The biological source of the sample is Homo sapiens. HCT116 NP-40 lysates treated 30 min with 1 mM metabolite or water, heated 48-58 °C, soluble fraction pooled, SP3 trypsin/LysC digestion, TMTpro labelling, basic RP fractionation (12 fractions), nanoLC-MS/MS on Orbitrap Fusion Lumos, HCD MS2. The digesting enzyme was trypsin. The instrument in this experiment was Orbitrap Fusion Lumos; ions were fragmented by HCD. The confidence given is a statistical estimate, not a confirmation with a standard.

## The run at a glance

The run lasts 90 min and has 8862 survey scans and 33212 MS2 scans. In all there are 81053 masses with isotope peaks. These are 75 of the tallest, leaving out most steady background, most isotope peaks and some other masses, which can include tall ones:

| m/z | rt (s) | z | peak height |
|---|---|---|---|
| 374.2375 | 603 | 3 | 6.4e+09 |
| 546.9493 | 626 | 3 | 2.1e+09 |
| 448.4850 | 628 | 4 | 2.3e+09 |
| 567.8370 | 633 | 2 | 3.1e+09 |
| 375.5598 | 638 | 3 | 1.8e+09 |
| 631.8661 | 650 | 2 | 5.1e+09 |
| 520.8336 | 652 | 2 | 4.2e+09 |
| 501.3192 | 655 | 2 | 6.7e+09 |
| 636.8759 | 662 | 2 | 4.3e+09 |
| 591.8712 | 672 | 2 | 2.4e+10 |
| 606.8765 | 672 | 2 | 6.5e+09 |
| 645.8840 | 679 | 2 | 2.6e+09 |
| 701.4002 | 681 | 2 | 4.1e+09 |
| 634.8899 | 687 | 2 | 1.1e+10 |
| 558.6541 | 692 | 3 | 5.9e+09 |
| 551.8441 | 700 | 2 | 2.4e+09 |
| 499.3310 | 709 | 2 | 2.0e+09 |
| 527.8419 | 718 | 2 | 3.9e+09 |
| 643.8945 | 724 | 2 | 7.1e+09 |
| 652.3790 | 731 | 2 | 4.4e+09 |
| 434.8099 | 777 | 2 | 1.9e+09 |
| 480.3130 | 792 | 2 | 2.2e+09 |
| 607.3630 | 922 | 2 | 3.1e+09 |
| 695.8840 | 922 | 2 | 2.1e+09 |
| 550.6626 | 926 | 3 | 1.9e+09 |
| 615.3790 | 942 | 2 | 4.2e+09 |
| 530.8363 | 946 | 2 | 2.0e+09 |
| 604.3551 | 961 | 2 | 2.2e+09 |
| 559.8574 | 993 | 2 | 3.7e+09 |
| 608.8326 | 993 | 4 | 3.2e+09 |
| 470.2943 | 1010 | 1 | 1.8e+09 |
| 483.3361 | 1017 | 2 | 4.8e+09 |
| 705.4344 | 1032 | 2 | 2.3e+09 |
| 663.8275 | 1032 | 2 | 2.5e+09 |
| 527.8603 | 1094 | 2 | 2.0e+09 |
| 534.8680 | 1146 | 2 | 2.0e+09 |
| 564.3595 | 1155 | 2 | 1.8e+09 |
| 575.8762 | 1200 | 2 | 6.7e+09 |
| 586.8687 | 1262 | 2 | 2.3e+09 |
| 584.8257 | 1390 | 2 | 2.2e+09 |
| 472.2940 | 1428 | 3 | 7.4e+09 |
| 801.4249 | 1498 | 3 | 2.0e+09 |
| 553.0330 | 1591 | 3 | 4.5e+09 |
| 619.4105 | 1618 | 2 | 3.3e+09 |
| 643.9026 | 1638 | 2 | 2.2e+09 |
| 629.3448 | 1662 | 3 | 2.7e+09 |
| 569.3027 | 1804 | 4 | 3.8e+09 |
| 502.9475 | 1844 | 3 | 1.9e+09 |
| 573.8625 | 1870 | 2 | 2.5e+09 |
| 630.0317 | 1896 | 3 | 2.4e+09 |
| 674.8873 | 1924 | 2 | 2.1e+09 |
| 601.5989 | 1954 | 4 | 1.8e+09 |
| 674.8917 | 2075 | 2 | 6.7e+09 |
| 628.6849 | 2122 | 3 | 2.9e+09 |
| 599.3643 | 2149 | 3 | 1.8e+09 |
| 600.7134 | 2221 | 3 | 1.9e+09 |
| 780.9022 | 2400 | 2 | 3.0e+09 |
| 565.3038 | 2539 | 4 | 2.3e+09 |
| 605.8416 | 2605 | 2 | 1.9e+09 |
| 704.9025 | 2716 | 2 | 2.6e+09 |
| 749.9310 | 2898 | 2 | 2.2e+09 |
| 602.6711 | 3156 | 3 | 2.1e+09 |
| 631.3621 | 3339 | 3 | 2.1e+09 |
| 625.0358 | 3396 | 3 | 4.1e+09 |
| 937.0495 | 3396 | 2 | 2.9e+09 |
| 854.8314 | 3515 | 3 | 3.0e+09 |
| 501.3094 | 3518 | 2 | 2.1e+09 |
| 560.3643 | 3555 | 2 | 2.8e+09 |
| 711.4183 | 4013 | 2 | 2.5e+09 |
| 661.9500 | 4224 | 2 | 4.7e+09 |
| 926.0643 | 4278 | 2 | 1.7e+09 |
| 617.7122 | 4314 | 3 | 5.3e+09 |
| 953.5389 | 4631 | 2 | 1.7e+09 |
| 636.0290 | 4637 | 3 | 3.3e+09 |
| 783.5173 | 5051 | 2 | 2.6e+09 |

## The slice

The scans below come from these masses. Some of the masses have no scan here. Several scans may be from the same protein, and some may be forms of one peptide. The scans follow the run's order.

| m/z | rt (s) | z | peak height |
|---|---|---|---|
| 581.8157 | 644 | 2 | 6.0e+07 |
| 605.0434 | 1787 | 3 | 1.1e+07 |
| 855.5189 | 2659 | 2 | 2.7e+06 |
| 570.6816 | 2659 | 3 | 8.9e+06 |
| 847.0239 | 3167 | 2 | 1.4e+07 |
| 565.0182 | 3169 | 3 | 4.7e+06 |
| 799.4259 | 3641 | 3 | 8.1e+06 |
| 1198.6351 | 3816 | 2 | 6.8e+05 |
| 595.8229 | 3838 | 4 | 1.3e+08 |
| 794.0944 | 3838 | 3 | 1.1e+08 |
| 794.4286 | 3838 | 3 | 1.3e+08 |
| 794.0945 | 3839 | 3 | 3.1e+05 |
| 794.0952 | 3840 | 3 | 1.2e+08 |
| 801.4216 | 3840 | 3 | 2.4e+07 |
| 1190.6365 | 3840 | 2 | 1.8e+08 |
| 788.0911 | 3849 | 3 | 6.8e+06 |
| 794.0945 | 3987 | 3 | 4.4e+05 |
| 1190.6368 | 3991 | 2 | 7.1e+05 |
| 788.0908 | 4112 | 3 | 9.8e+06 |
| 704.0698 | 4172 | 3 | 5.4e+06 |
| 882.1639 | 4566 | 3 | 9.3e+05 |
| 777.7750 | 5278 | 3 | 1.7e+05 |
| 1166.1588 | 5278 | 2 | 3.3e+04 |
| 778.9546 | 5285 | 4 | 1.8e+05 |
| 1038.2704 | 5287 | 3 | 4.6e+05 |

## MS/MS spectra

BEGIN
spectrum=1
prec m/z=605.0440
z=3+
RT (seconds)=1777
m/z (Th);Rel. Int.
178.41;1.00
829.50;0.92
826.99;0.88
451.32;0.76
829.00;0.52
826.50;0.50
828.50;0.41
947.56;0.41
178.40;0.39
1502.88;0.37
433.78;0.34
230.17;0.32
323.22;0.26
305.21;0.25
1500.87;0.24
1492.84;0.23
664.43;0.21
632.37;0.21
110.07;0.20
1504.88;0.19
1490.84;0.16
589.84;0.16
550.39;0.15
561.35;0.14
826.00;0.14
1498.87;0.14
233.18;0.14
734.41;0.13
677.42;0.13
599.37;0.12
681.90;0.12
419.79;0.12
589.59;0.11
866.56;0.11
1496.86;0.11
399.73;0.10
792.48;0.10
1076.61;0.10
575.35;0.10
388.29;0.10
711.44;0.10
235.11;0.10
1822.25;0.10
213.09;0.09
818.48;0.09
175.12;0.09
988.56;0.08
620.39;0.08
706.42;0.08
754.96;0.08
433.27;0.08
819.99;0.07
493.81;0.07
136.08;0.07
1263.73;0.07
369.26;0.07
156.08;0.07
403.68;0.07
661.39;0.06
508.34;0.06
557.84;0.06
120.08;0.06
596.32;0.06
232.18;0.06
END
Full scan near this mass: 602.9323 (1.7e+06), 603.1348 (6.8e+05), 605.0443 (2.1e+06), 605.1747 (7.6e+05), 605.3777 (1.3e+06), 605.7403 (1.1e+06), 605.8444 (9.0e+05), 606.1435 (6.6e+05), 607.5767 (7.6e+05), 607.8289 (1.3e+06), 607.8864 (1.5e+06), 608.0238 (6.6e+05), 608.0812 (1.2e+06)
Marked peaks:
451.32	y1 +K[TMTpro]
550.39	y2 +V
664.43	y3 +N
947.56	y5 +PW
1076.61	y6 +E
369.26	b1++ +[TMTpro]-K[TMTpro]
866.56	b2 +E
433.78	b2++
575.35	b4++ +PW
1263.73	b5 +N
632.37	b5++
681.90	b6++ +V
599.37	precursor-NH3+++
305.21	tag ion
Top hit: [TMTpro]-K[TMTpro]EPWNVK[TMTpro]
How sure: 0.98
Close rivals: nothing close
Source protein: Zinc finger protein 492 (ZNF492, Q9P255) (or a close relative)

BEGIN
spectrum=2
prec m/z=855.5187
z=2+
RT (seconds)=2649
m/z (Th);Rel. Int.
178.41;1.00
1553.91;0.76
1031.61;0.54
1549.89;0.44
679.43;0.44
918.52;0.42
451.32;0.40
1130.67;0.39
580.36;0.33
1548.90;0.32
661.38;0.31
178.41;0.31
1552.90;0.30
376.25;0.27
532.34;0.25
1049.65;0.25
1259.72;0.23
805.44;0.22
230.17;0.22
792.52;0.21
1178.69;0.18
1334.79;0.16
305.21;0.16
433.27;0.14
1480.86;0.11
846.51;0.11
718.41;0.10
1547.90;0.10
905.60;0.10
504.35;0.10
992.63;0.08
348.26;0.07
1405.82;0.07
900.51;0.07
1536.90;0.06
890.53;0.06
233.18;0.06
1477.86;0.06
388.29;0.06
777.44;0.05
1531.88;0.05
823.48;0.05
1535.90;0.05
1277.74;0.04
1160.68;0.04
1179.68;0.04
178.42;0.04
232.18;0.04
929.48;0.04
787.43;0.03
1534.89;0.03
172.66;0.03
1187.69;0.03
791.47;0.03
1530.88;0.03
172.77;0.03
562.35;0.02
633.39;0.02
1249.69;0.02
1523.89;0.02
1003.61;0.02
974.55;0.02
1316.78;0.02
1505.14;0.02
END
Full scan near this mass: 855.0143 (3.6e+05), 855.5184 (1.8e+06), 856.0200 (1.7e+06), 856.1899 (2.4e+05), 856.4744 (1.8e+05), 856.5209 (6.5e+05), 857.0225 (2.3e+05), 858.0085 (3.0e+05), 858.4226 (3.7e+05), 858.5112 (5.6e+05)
Marked peaks:
451.32	y1 +K[TMTpro]
580.36	y2 +E
679.43	y3 +V
792.52	y4 +I
905.60	y5 +L
992.63	y6 +S
1049.65	y7 +G
1178.69	y8 +E
1334.79	y10 +GV
376.25	b1 +[TMTpro]-A
433.27	b2 +G
532.34	b3 +V
661.38	b4 +E
718.41	b5 +G
805.44	b6 +S
918.52	b7 +L
1031.61	b8 +I
1130.67	b9 +V
1259.72	b10 +E
562.35	y2-H2O
1160.68	y8-H2O
1316.78	y10-H2O
787.43	b6-H2O
900.51	b7-H2O
348.26	a1
504.35	a3
633.39	a4
777.44	a6
890.53	a7
1003.61	a8
846.51	precursor-H2O++
305.21	tag ion
Top hit: [TMTpro]-AGVEGSLIVEK[TMTpro]
How sure: 0.99
Close rivals: nothing close
Source protein: 60 kDa heat shock protein, mitochondrial (HSPD1, P10809)

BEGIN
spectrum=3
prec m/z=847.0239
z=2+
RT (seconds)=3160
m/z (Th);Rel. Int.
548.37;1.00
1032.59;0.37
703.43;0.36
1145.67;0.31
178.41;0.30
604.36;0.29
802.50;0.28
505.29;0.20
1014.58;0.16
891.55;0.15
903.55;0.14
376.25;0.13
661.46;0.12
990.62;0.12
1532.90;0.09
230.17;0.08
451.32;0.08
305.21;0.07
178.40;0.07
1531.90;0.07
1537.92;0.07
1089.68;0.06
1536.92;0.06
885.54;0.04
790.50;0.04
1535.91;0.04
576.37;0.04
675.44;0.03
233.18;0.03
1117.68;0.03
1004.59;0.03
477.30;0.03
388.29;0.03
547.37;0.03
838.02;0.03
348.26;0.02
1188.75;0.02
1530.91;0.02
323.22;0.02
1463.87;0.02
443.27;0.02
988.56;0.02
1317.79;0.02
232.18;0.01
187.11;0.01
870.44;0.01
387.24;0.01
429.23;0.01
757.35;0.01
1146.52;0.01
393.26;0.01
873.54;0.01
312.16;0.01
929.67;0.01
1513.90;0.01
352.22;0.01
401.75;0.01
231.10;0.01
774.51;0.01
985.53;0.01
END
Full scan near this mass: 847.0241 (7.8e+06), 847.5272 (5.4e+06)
Marked peaks:
451.32	y1 +K[TMTpro]
548.37	y2 +P
661.46	y3 +I
790.50	y4 +E
891.55	y5 +T
990.62	y6 +V
1089.68	y7 +V
1188.75	y8 +V
1317.79	y9 +E
376.25	b1 +[TMTpro]-A
505.29	b2 +E
604.36	b3 +V
703.43	b4 +V
802.50	b5 +V
903.55	b6 +T
1032.59	b7 +E
1145.67	b8 +I
873.54	y5-H2O
885.54	b6-H2O
1014.58	b7-H2O
348.26	a1
477.30	a2
576.37	a3
675.44	a4
774.51	a5
1004.59	a7
1117.68	a8
838.02	precursor-H2O++
231.10	int. TE
429.23	int. VVTE
305.21	tag ion
Top hit: [TMTpro]-AEVVVTEIPK[TMTpro]
How sure: 0.99
Close rivals: nothing close
Source protein: 60 kDa heat shock protein, mitochondrial (HSPD1, P10809)

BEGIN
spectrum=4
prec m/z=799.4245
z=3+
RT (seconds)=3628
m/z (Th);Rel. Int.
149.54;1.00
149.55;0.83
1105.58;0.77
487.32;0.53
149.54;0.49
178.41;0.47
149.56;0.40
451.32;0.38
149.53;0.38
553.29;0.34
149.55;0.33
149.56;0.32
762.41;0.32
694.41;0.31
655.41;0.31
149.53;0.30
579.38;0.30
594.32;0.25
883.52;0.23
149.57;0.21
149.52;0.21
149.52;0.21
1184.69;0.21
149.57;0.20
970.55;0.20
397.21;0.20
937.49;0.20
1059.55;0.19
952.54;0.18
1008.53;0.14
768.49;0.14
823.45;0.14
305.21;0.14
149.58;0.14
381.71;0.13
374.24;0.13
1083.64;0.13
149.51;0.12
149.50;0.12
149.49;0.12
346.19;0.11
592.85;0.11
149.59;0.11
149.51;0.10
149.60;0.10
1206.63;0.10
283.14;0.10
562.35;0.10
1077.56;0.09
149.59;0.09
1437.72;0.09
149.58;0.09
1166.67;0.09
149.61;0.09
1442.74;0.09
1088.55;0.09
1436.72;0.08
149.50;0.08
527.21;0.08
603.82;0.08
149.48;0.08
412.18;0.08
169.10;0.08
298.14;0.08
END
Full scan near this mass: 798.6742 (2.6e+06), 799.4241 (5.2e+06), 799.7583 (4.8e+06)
Marked peaks:
451.32	y1 +K[TMTpro]
579.38	y2 +Q
694.41	y3 +D
823.45	y4 +E
937.49	y5 +N
1008.53	y6 +A
1105.58	y7 +P
553.29	y7++
1206.63	y8 +T
603.82	y8++
762.41	b4
1077.56	b7 +LDS
562.35	y2-NH3
1088.55	y7-NH3
1059.55	b7-H2O
283.14	int. PAN
412.18	int. PANE
527.21	int. PANED
305.21	tag ion
Top hit: [TMTpro]-C[Carbamidomethyl]IP[Oxidation]ALDSLTPANEDQK[TMTpro]
How sure: 0.30
Close rivals: nothing close
Source protein: 60 kDa heat shock protein, mitochondrial (HSPD1, P10809), if the peptide is right

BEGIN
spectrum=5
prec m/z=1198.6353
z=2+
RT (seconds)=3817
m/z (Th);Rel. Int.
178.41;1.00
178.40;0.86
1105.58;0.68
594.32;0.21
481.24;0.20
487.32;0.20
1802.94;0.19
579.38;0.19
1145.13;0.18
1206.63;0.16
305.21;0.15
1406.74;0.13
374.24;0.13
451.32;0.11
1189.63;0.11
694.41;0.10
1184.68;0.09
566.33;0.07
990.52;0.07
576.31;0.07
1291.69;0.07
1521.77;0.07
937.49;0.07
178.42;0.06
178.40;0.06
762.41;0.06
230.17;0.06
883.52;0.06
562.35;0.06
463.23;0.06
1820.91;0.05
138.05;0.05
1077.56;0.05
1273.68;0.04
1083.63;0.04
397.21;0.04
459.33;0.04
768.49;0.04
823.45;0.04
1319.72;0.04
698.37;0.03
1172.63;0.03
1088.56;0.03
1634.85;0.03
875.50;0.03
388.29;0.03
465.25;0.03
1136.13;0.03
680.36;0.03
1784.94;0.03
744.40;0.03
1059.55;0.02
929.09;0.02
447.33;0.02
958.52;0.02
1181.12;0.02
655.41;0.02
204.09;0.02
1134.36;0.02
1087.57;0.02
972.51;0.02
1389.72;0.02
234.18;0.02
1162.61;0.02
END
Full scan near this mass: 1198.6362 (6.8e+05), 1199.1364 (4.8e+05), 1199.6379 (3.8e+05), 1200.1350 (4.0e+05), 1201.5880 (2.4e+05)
Marked peaks: none made
Top hit: unidentified

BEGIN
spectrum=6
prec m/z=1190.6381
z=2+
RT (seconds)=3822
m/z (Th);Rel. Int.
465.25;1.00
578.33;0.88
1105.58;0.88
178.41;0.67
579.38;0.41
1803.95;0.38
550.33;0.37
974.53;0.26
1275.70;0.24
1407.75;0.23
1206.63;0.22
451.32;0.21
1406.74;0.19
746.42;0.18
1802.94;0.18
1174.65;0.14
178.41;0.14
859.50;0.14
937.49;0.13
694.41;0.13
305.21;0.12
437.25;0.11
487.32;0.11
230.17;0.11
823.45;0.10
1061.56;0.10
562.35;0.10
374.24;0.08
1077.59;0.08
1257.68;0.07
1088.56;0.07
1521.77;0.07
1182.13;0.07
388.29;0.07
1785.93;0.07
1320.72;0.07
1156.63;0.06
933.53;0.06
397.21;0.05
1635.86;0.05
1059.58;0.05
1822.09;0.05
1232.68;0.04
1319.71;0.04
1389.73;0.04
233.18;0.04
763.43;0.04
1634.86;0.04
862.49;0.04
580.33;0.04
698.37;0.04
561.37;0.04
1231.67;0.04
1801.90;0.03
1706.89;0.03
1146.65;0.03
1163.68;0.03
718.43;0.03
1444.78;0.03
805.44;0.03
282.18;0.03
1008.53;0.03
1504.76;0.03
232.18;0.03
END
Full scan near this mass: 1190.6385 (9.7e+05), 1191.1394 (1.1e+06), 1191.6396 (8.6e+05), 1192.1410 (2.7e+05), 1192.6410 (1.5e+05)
Marked peaks:
451.32	y1 +K[TMTpro]
579.38	y2 +Q
694.41	y3 +D
823.45	y4 +E
937.49	y5 +N
1008.53	y6 +A
1105.58	y7 +P
1206.63	y8 +T
1319.71	y9 +L
1406.74	y10 +S
1521.77	y11 +D
1634.86	y12 +L
1802.94	y14 +PA
465.25	b1 +[TMTpro]-C[Carbamidomethyl]
578.33	b2 +I
746.42	b4 +PA
859.50	b5 +L
974.53	b6 +D
1061.56	b7 +S
1174.65	b8 +L
1275.70	b9 +T
1801.90	b14
561.37	y2-H2O
562.35	y2-NH3
805.44	y4-H2O
1088.56	y7-NH3
1389.73	y10-NH3
1785.93	y14-NH3
1156.63	b8-H2O
1257.68	b9-H2O
437.25	a1
550.33	a2
718.43	a4
1146.65	a8
1182.13	precursor-NH3++
282.18	int. IPA
397.21	int. PALD
305.21	tag ion
1320.72	y9 iso1
1407.75	y10 iso1
1635.86	y12 iso1
1803.95	y14 iso1
Top hit: [TMTpro]-C[Carbamidomethyl]IPALDSLTPANEDQK[TMTpro]
How sure: 0.99
Close rivals: nothing close
Source protein: 60 kDa heat shock protein, mitochondrial (HSPD1, P10809)

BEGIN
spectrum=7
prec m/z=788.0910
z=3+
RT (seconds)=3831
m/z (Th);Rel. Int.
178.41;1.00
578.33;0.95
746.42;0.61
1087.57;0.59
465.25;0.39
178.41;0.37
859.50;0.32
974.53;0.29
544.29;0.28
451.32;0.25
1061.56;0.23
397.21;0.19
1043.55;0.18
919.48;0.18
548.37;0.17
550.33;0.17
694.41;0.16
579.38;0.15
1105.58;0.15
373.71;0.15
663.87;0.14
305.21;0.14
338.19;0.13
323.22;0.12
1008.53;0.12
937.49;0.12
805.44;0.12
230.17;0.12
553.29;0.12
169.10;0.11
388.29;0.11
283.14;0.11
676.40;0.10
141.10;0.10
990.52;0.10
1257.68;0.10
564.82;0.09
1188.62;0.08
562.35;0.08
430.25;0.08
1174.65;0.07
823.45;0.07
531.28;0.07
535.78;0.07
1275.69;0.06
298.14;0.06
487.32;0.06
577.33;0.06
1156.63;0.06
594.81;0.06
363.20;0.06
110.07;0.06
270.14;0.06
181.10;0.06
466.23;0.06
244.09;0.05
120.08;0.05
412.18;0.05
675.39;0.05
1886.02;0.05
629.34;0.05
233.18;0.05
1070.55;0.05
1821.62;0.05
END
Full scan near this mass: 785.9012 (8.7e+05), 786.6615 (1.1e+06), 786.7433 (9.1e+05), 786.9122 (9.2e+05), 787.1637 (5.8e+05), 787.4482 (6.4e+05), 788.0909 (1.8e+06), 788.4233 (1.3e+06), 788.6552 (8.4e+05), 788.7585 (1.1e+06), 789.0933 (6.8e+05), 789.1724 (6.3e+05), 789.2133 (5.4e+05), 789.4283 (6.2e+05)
Compared with scan 6, the neutral mass is about 18.01 Da lighter. Shared peaks include scan 6's b8, y1, y2, y3, y4, y5, y6 and y7. Shifted by that mass: scan 6's b9 to 1257.68, y8 to 1188.62.
Marked peaks:
451.32	y1 +K[TMTpro]
579.38	y2 +Q
694.41	y3 +D
823.45	y4 +E
937.49	y5 +N
1008.53	y6 +A
1105.58	y7 +P
553.29	y7++
1188.62	y8 +T[Dehydrated]
594.81	y8++
465.25	b1 +[TMTpro]-C[Carbamidomethyl]
578.33	b2 +I
675.39	b3 +P
746.42	b4 +A
859.50	b5 +L
974.53	b6 +D
1061.56	b7 +S
1174.65	b8 +L
1257.68	b9 +T[Dehydrated]
562.35	y2-NH3
676.40	y3-H2O
805.44	y4-H2O
919.48	y5-H2O
990.52	y6-H2O
1087.57	y7-H2O
544.29	y7-H2O++
1043.55	b7-H2O
1156.63	b8-H2O
550.33	a2
141.10	int. PA-CO
169.10	int. PA
181.10	int. T[Dehydrated]P
244.09	int. NE
283.14	int. PAN
397.21	int. PALD
412.18	int. PANE
305.21	tag ion
Top hit: [TMTpro]-C[Carbamidomethyl]IPALDSLT[Dehydrated]PANEDQK[TMTpro]
How sure: 0.75
Close rivals: nothing close
Source protein: 60 kDa heat shock protein, mitochondrial (HSPD1, P10809), if the peptide is right

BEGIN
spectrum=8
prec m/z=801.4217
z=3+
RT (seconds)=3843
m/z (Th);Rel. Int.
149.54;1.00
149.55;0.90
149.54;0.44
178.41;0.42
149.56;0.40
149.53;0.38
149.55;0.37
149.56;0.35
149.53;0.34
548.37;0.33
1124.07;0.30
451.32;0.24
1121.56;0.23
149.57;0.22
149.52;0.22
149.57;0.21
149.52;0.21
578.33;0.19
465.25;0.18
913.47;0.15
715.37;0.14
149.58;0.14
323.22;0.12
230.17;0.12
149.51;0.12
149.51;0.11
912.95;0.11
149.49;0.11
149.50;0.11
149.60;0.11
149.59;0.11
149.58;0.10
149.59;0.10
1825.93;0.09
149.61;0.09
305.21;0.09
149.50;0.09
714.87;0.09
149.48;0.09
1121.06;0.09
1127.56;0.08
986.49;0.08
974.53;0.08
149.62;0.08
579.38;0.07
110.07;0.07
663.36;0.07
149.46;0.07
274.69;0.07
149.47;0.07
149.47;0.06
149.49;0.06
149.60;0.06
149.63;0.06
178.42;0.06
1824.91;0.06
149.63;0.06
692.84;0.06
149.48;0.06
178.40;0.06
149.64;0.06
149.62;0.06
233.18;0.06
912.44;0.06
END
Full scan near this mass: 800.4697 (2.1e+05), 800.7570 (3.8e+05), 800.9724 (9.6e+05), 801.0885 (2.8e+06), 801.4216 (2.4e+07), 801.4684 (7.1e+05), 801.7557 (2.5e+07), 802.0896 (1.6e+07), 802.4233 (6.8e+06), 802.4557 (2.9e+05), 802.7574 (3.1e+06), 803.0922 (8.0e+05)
Marked peaks:
451.32	y1 +K[TMTpro]
579.38	y2 +Q
1127.56	y7
714.87	y10++ +SLT
1824.91	y14
465.25	b1 +[TMTpro]-C[Carbamidomethyl]
578.33	b2 +I
974.53	b6
305.21	tag ion
715.37	y10++ iso1
1825.93	y14 iso1
Top hit: [TMTpro]-C[Carbamidomethyl]IPALDSLTPANEDQK[TMTpro] with a sodium ion in place of a proton (+21.982 Da) (unlocalised)
How sure: 0.40
Close rivals: nothing close
Source protein: 60 kDa heat shock protein, mitochondrial (HSPD1, P10809), if the peptide is right

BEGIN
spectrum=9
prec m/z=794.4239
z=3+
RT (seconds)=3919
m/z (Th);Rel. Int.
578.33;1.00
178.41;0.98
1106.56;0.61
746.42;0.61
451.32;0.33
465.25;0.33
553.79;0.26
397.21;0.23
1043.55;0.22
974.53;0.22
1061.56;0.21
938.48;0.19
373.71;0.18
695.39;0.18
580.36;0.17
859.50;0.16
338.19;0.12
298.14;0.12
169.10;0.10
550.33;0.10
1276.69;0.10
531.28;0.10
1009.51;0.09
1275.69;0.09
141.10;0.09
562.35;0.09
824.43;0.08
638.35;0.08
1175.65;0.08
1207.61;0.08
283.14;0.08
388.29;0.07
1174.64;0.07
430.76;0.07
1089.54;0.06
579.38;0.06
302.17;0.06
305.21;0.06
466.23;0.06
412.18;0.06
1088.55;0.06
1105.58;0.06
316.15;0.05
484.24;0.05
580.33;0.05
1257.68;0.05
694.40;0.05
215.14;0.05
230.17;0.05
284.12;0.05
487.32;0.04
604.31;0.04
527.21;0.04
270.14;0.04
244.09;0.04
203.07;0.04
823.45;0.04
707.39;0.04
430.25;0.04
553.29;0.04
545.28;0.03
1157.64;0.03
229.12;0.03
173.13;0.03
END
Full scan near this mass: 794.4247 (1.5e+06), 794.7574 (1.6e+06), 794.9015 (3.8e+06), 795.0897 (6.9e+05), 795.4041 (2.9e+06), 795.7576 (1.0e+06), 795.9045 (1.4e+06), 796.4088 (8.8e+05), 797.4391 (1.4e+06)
Compared with scan 6, this peptide measures about 0.99 Da heavier. Shared peaks include scan 6's b2, b4, b5, b6, b7, b8, b9 and y1. Moved by the same mass: that scan's y2 to 580.36, y3 to 695.39, y4 to 824.43, y5 to 938.48, y6 to 1009.51.
Marked peaks:
451.32	y1 +K[TMTpro]
580.36	y2 +Q[Deamidated]
695.39	y3 +D
824.43	y4 +E
938.48	y5 +N
1009.51	y6 +A
1106.56	y7 +P
553.79	y7++
1207.61	y8 +T
604.31	y8++
465.25	b1 +[TMTpro]-C[Carbamidomethyl]
578.33	b2 +I
746.42	b4 +PA
859.50	b5 +L
974.53	b6 +D
1061.56	b7 +S
1174.64	b8 +L
1275.69	b9 +T
562.35	y2-H2O
1088.55	y7-H2O
1089.54	y7-NH3
545.28	y7-NH3++
1043.55	b7-H2O
1257.68	b9-H2O
550.33	a2
141.10	int. PA-CO
169.10	int. PA
203.07	int. DS
215.14	int. LT
229.12	int. LD
244.09	int. NE
270.14	int. TPA
283.14	int. PAN
298.14	int. LDS-H2O
302.17	int. SLT
316.15	int. LDS
397.21	int. PALD
412.18	int. PANE
484.24	int. PALDS
527.21	int. PANED
305.21	tag ion
1175.65	b8 iso1
1276.69	b9 iso1
Top hit: [TMTpro]-C[Carbamidomethyl]IPALDSLTPANEDQ[Deamidated]K[TMTpro]
How sure: 0.90
Close rivals: [TMTpro]-C[Carbamidomethyl]IPALDSLTPAN[Deamidated]EDQK[TMTpro] (0.10)
The site of the modification is ambiguous.
Source protein: 60 kDa heat shock protein, mitochondrial (HSPD1, P10809)

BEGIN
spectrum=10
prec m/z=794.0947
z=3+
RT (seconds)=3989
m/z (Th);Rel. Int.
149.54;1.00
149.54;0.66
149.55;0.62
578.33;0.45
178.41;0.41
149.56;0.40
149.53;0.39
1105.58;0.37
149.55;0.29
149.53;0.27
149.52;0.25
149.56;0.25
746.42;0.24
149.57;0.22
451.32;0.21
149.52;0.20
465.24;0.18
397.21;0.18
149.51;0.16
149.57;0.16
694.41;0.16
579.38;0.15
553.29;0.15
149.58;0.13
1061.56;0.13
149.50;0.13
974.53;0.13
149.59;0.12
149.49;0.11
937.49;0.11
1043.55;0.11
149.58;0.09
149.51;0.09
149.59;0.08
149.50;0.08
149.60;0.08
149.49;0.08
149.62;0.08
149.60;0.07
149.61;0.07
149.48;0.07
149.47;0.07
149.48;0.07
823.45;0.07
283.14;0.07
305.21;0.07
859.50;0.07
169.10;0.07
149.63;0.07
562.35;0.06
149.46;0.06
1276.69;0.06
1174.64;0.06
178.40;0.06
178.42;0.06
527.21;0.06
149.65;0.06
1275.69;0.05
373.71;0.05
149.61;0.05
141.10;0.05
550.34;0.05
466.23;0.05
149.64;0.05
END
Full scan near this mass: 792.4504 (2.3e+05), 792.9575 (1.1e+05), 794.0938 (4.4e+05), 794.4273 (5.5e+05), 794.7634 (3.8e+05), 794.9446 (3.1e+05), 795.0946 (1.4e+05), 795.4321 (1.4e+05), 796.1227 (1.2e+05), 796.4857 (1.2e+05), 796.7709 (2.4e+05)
Same neutral mass as scan 6, in a different charge state, but 3 min later. The peaks in common include that scan's b8, b9, y1, y2, y3, y4, y5 and y7.
Marked peaks:
451.32	y1 +K[TMTpro]
579.38	y2 +Q
694.41	y3 +D
823.45	y4 +E
937.49	y5 +N
1105.58	y7 +PA
553.29	y7++
465.24	b1 +[TMTpro]-C[Carbamidomethyl]
578.33	b2 +I
746.42	b4 +PA
859.50	b5 +L
974.53	b6 +D
1061.56	b7 +S
1174.64	b8 +L
1275.69	b9 +T
562.35	y2-NH3
1043.55	b7-H2O
550.34	a2
283.14	int. PAN
397.21	int. PALD
527.21	int. PANED
305.21	tag ion
1276.69	b9 iso1
Top hit: [TMTpro]-C[Carbamidomethyl]IPALDSLTPANEDQK[TMTpro]
How sure: 0.99
Close rivals: nothing close
Source protein: 60 kDa heat shock protein, mitochondrial (HSPD1, P10809)

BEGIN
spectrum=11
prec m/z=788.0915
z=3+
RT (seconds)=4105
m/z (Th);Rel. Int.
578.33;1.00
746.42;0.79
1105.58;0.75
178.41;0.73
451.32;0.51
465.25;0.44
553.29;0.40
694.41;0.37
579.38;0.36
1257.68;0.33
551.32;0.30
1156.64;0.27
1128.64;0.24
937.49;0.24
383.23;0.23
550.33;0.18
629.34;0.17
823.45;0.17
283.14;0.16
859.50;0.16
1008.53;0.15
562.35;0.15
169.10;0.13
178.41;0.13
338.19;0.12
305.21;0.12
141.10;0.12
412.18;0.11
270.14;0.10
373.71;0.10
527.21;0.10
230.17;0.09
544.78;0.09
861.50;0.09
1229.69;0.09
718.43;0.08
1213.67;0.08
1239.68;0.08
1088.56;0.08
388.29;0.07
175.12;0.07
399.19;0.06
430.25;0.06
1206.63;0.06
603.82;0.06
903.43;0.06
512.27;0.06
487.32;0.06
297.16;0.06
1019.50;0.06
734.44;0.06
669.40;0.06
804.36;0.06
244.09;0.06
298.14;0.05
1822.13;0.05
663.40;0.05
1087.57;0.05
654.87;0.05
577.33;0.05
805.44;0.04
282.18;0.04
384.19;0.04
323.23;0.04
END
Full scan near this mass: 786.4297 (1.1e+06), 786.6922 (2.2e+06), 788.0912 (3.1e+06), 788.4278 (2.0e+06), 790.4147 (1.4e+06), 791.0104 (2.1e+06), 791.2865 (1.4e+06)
Compared with scan 6, the neutral mass is about 18.01 Da lighter. Recurring here: that scan's y1, y2, y3, y4, y5, y6, y7 and y8. Moved by the same mass: scan 6's b8 to 1156.64, b9 to 1257.68.
Marked peaks:
451.32	y1 +K[TMTpro]
579.38	y2 +Q
694.41	y3 +D
823.45	y4 +E
937.49	y5 +N
1008.53	y6 +A
1105.58	y7 +P
553.29	y7++
1206.63	y8 +T
603.82	y8++
465.25	b1 +[TMTpro]-C[Carbamidomethyl]
578.33	b2 +I
746.42	b4 +PA
859.50	b5 +L
1156.64	b8 +D[Dehydrated]SL
1257.68	b9 +T
562.35	y2-NH3
805.44	y4-H2O
1087.57	y7-H2O
1088.56	y7-NH3
544.78	y7-NH3++
1239.68	b9-H2O
550.33	a2
718.43	a4
1128.64	a8
1229.69	a9
141.10	int. PA-CO
169.10	int. PA
244.09	int. NE
270.14	int. TPA
282.18	int. IPA
283.14	int. PAN
298.14	int. LD[Dehydrated]S
383.23	int. LTPA
384.19	int. TPAN
399.19	int. D[Dehydrated]SLT
412.18	int. PANE
527.21	int. PANED
305.21	tag ion
Top hit: [TMTpro]-C[Carbamidomethyl]IPALD[Dehydrated]SLTPANEDQK[TMTpro]
How sure: 0.55
Close rivals: [TMTpro]-C[Carbamidomethyl]IPALDS[Dehydrated]LTPANEDQK[TMTpro] (0.35)
The site of the modification is ambiguous.
Source protein: 60 kDa heat shock protein, mitochondrial (HSPD1, P10809)

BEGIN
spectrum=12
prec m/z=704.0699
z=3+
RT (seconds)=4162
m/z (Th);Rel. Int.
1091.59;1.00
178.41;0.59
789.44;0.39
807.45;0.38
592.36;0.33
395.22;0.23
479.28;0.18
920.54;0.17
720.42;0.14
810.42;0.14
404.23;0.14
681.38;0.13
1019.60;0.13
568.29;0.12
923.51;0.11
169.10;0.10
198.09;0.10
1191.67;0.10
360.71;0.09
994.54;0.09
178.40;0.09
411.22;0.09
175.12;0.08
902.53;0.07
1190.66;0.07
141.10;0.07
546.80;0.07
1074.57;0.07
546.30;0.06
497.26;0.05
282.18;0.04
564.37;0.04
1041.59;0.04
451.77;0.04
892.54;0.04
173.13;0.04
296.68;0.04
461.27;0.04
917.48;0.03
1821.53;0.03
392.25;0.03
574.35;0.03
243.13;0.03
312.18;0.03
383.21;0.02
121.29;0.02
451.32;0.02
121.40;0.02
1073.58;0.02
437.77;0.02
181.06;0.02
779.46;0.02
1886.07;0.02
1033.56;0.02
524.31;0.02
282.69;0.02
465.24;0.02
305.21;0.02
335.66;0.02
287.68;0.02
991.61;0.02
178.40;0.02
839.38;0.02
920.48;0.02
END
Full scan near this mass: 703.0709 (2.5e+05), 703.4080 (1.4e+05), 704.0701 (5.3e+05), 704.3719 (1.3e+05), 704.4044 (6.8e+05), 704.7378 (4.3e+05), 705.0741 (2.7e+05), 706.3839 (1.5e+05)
Marked peaks:
175.12	y1 +R
312.18	y2 +H
383.21	y3 +A
497.26	y4 +N
568.29	y5 +A
681.38	y6 +I
810.42	y7 +E
923.51	y8 +L
994.54	y9 +A
1091.59	y10 +P
546.30	y10++
1190.66	y11 +V
392.25	b1 +[TMTpro]-S
479.28	b2 +S
592.36	b3 +I
720.42	b4 +Q
807.45	b5 +S
920.54	b6 +I
1019.60	b7 +V
1073.58	y10-H2O
1074.57	y10-NH3
461.27	b2-H2O
574.35	b3-H2O
789.44	b5-H2O
902.53	b6-H2O
564.37	a3
779.46	a5
892.54	a6
991.61	a7
141.10	int. PA-CO
169.10	int. PA
243.13	int. LE
282.18	int. PAL
411.22	int. PALE
524.31	int. PALEI
305.21	tag ion
546.80	y10++ iso1
1191.67	y11 iso1
Top hit: [TMTpro]-SSIQSIVPALEIANAHR
How sure: 0.99
Close rivals: nothing close
Source protein: 60 kDa heat shock protein, mitochondrial (HSPD1, P10809)

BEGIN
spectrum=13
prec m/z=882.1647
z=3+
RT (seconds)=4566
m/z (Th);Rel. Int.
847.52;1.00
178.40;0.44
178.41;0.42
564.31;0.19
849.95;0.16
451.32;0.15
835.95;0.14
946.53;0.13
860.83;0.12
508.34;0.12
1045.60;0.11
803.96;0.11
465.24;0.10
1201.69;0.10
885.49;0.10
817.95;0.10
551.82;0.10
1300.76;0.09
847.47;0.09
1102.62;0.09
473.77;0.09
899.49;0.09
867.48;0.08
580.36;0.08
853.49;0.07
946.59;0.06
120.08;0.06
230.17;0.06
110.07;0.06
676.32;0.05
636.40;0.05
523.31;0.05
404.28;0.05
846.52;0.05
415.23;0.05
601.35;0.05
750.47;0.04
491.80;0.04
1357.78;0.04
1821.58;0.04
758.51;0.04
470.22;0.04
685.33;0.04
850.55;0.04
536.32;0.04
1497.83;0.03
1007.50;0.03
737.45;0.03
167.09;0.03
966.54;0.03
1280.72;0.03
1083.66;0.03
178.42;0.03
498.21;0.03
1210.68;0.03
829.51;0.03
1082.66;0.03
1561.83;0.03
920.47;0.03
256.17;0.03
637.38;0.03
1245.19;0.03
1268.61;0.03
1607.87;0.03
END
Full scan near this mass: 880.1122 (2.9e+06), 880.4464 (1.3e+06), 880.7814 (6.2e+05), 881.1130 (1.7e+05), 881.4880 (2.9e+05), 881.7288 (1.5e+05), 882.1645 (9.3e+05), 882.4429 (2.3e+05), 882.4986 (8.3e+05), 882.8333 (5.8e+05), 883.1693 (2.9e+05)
Marked peaks:
451.32	y1 +K[TMTpro]
580.36	y2 +E
750.47	y4 +GI
847.52	y5 +P
946.59	y6 +V
1083.66	y7 +H
465.24	b1 +[TMTpro]-C[Carbamidomethyl]
564.31	b2 +V
847.47	b5 +PSV
946.53	b6 +V
1045.60	b7 +V
1102.62	b8 +G
1201.69	b9 +V
1300.76	b10 +V
1357.78	b11 +G
1561.83	b13 +M[Oxidation]G
849.95	b14++ +H
899.49	b15++ +V
829.51	y5-H2O
1280.72	y10-CH4SO
1497.83	b13-CH4SO
536.32	a2
860.83	precursor-CH4SO+++
256.17	int. VVG
110.07	immonium H
Top hit: [TMTpro]-C[Carbamidomethyl]VPSVVVGVVGM[Oxidation]GHVPGIEK[TMTpro]
How sure: 0.99
Close rivals: nothing close
Source protein: TraB domain-containing protein (TRABD, Q9H4I3)

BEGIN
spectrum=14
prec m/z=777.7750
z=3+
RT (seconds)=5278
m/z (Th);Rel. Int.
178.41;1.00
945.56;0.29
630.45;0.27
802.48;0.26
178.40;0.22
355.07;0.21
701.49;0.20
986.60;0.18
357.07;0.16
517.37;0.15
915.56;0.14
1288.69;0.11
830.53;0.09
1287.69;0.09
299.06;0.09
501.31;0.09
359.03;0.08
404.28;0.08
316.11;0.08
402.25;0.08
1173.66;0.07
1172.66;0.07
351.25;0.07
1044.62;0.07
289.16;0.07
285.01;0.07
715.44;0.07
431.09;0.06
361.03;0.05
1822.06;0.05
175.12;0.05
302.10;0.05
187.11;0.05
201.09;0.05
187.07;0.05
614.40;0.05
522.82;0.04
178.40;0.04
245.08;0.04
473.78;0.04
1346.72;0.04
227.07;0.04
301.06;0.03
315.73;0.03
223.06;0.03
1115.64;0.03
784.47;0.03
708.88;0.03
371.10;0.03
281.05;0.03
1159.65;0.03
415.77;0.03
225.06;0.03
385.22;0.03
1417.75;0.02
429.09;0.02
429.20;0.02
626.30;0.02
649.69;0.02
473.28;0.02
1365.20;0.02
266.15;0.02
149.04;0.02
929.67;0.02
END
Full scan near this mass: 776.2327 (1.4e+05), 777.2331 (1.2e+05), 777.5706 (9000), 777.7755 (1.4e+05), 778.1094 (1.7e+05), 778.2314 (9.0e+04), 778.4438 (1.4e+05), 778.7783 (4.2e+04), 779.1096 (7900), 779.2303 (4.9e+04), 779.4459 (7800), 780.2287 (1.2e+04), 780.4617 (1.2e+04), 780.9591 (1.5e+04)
Marked peaks:
175.12	y1 +R
289.16	y2 +N
402.25	y3 +L
501.31	y4 +V
614.40	y5 +L
715.44	y6 +T
802.48	y7 +S
915.56	y8 +L
986.60	y9 +A
1115.64	y10 +E
1172.66	y11 +G
1287.69	y12 +D
404.28	b1 +[TMTpro]-V
517.37	b2 +I
630.45	b3 +I
701.49	b4 +A
830.53	b5 +E
945.56	b6 +D
1044.62	b7 +V
1159.65	b8 +D
385.22	y3-NH3
784.47	y7-H2O
187.07	int. GE
201.09	int. AE
227.07	int. ED-H2O
245.08	int. ED
302.10	int. DGE
316.11	int. AED
429.20	int. IAED
1173.66	y11 iso1
1288.69	y12 iso1
Top hit: [TMTpro]-VIIAEDVDGEALSTLVLNR
How sure: 0.99
Close rivals: nothing close
Source protein: 60 kDa heat shock protein, mitochondrial (HSPD1, P10809)

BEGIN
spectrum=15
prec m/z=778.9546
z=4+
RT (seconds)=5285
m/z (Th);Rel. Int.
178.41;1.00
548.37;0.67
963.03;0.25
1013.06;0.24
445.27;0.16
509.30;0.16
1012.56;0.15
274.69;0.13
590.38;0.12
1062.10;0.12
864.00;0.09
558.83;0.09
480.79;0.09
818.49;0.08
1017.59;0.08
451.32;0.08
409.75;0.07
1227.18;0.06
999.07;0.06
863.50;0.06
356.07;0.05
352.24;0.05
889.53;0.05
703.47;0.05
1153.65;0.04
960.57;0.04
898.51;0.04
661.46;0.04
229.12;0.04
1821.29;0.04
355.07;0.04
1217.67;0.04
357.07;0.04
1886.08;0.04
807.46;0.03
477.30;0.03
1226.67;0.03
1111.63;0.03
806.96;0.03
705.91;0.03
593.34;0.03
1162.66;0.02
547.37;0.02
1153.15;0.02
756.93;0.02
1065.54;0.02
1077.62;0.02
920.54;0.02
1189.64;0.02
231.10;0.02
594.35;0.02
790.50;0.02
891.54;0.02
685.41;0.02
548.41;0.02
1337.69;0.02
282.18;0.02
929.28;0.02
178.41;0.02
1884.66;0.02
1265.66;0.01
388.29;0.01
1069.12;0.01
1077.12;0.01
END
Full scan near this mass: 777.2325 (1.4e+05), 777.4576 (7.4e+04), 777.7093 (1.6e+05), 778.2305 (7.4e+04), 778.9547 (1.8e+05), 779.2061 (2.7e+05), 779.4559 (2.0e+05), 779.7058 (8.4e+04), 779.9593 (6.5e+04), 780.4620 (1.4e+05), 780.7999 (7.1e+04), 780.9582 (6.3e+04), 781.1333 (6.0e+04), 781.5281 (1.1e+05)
Against scan 3, this peptide measures about 1419.76 Da heavier. Shared peaks include that scan's y1, y2, y3, y4 and y5.
Marked peaks:
451.32	y1 +K[TMTpro]
548.37	y2 +P
274.69	y2++
661.46	y3 +I
790.50	y4 +E
891.54	y5 +T
705.91	y10++
806.96	y12++ +TT
863.50	y13++ +L
999.07	y16++ +ASL
1077.12	y18++ +GV
477.30	b2 +[TMTpro]-TA
590.38	b3 +L
703.47	b4 +L
818.49	b5 +D
889.53	b6 +A
960.57	b7 +A
1017.59	b8 +G
807.46	y12++ iso1
864.00	y13++ iso1
1077.62	y18++ iso1
Top hit: [TMTpro]-TALLDAAGVASLLTTAEVVVTEIPK[TMTpro] + a sodium ion in place of a proton (+21.982 Da) (site open)
How sure: 0.90
Close rivals: nothing close
Source protein: 60 kDa heat shock protein, mitochondrial (HSPD1, P10809)

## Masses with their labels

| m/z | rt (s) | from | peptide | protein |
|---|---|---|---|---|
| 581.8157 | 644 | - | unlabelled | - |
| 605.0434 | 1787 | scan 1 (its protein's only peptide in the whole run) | [TMTpro]-K[TMTpro]EPWNVK[TMTpro] | ZNF492 (or a close relative) (rests on one peptide) |
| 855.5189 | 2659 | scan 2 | [TMTpro]-AGVEGSLIVEK[TMTpro] | HSPD1 |
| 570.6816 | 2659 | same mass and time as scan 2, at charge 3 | [TMTpro]-AGVEGSLIVEK[TMTpro] | HSPD1 |
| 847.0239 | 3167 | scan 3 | [TMTpro]-AEVVVTEIPK[TMTpro] | HSPD1 |
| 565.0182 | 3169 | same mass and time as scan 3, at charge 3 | [TMTpro]-AEVVVTEIPK[TMTpro] | HSPD1 |
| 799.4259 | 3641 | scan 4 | [TMTpro]-C[Carbamidomethyl]IP[Oxidation]ALDSLTPANEDQK[TMTpro] (only a guess) | HSPD1, if the peptide is right |
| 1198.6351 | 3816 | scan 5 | unlabelled | - |
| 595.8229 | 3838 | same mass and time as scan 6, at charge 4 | [TMTpro]-C[Carbamidomethyl]IPALDSLTPANEDQK[TMTpro] | HSPD1 |
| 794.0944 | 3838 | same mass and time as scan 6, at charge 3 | [TMTpro]-C[Carbamidomethyl]IPALDSLTPANEDQK[TMTpro] | HSPD1 |
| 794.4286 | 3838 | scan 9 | [TMTpro]-C[Carbamidomethyl]IPALDSLTPANEDQ[Deamidated]K[TMTpro] (site uncertain) | HSPD1 |
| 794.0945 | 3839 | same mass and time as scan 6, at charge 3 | [TMTpro]-C[Carbamidomethyl]IPALDSLTPANEDQK[TMTpro] | HSPD1 |
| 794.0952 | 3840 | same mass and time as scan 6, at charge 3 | [TMTpro]-C[Carbamidomethyl]IPALDSLTPANEDQK[TMTpro] | HSPD1 |
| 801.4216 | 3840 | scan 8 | [TMTpro]-C[Carbamidomethyl]IPALDSLTPANEDQK[TMTpro] with a sodium ion in place of a proton (+21.982 Da) (unlocalised) (only a guess) | HSPD1, if the peptide is right |
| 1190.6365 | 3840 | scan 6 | [TMTpro]-C[Carbamidomethyl]IPALDSLTPANEDQK[TMTpro] | HSPD1 |
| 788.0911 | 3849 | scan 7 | [TMTpro]-C[Carbamidomethyl]IPALDSLT[Dehydrated]PANEDQK[TMTpro] (uncertain) | HSPD1, if the peptide is right |
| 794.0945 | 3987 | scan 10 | [TMTpro]-C[Carbamidomethyl]IPALDSLTPANEDQK[TMTpro] | HSPD1 |
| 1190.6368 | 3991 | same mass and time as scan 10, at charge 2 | [TMTpro]-C[Carbamidomethyl]IPALDSLTPANEDQK[TMTpro] | HSPD1 |
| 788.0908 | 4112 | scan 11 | [TMTpro]-C[Carbamidomethyl]IPALD[Dehydrated]SLTPANEDQK[TMTpro] (site uncertain) | HSPD1 |
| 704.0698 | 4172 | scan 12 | [TMTpro]-SSIQSIVPALEIANAHR | HSPD1 |
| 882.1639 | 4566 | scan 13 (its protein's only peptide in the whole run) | [TMTpro]-C[Carbamidomethyl]VPSVVVGVVGM[Oxidation]GHVPGIEK[TMTpro] | TRABD (rests on one peptide) |
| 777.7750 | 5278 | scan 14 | [TMTpro]-VIIAEDVDGEALSTLVLNR | HSPD1 |
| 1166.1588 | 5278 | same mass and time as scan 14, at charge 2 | [TMTpro]-VIIAEDVDGEALSTLVLNR | HSPD1 |
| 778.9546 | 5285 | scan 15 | [TMTpro]-TALLDAAGVASLLTTAEVVVTEIPK[TMTpro], carrying a sodium ion in place of a proton (+21.982 Da) at an undetermined site | HSPD1 |
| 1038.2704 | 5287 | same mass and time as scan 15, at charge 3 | [TMTpro]-TALLDAAGVASLLTTAEVVVTEIPK[TMTpro], carrying a sodium ion in place of a proton (+21.982 Da) at an undetermined site | HSPD1 |

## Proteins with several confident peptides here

- Scans 2, 3, 6, 9, 10, 11, 12, 14 and 15: 6 peptides of 60 kDa heat shock protein, mitochondrial (HSPD1, P10809). These scans cover residues 252-268, 272-290, 447-462, 483-493 and 527-551 of its 573 residues. Scans 4, 7 and 8 may belong here too.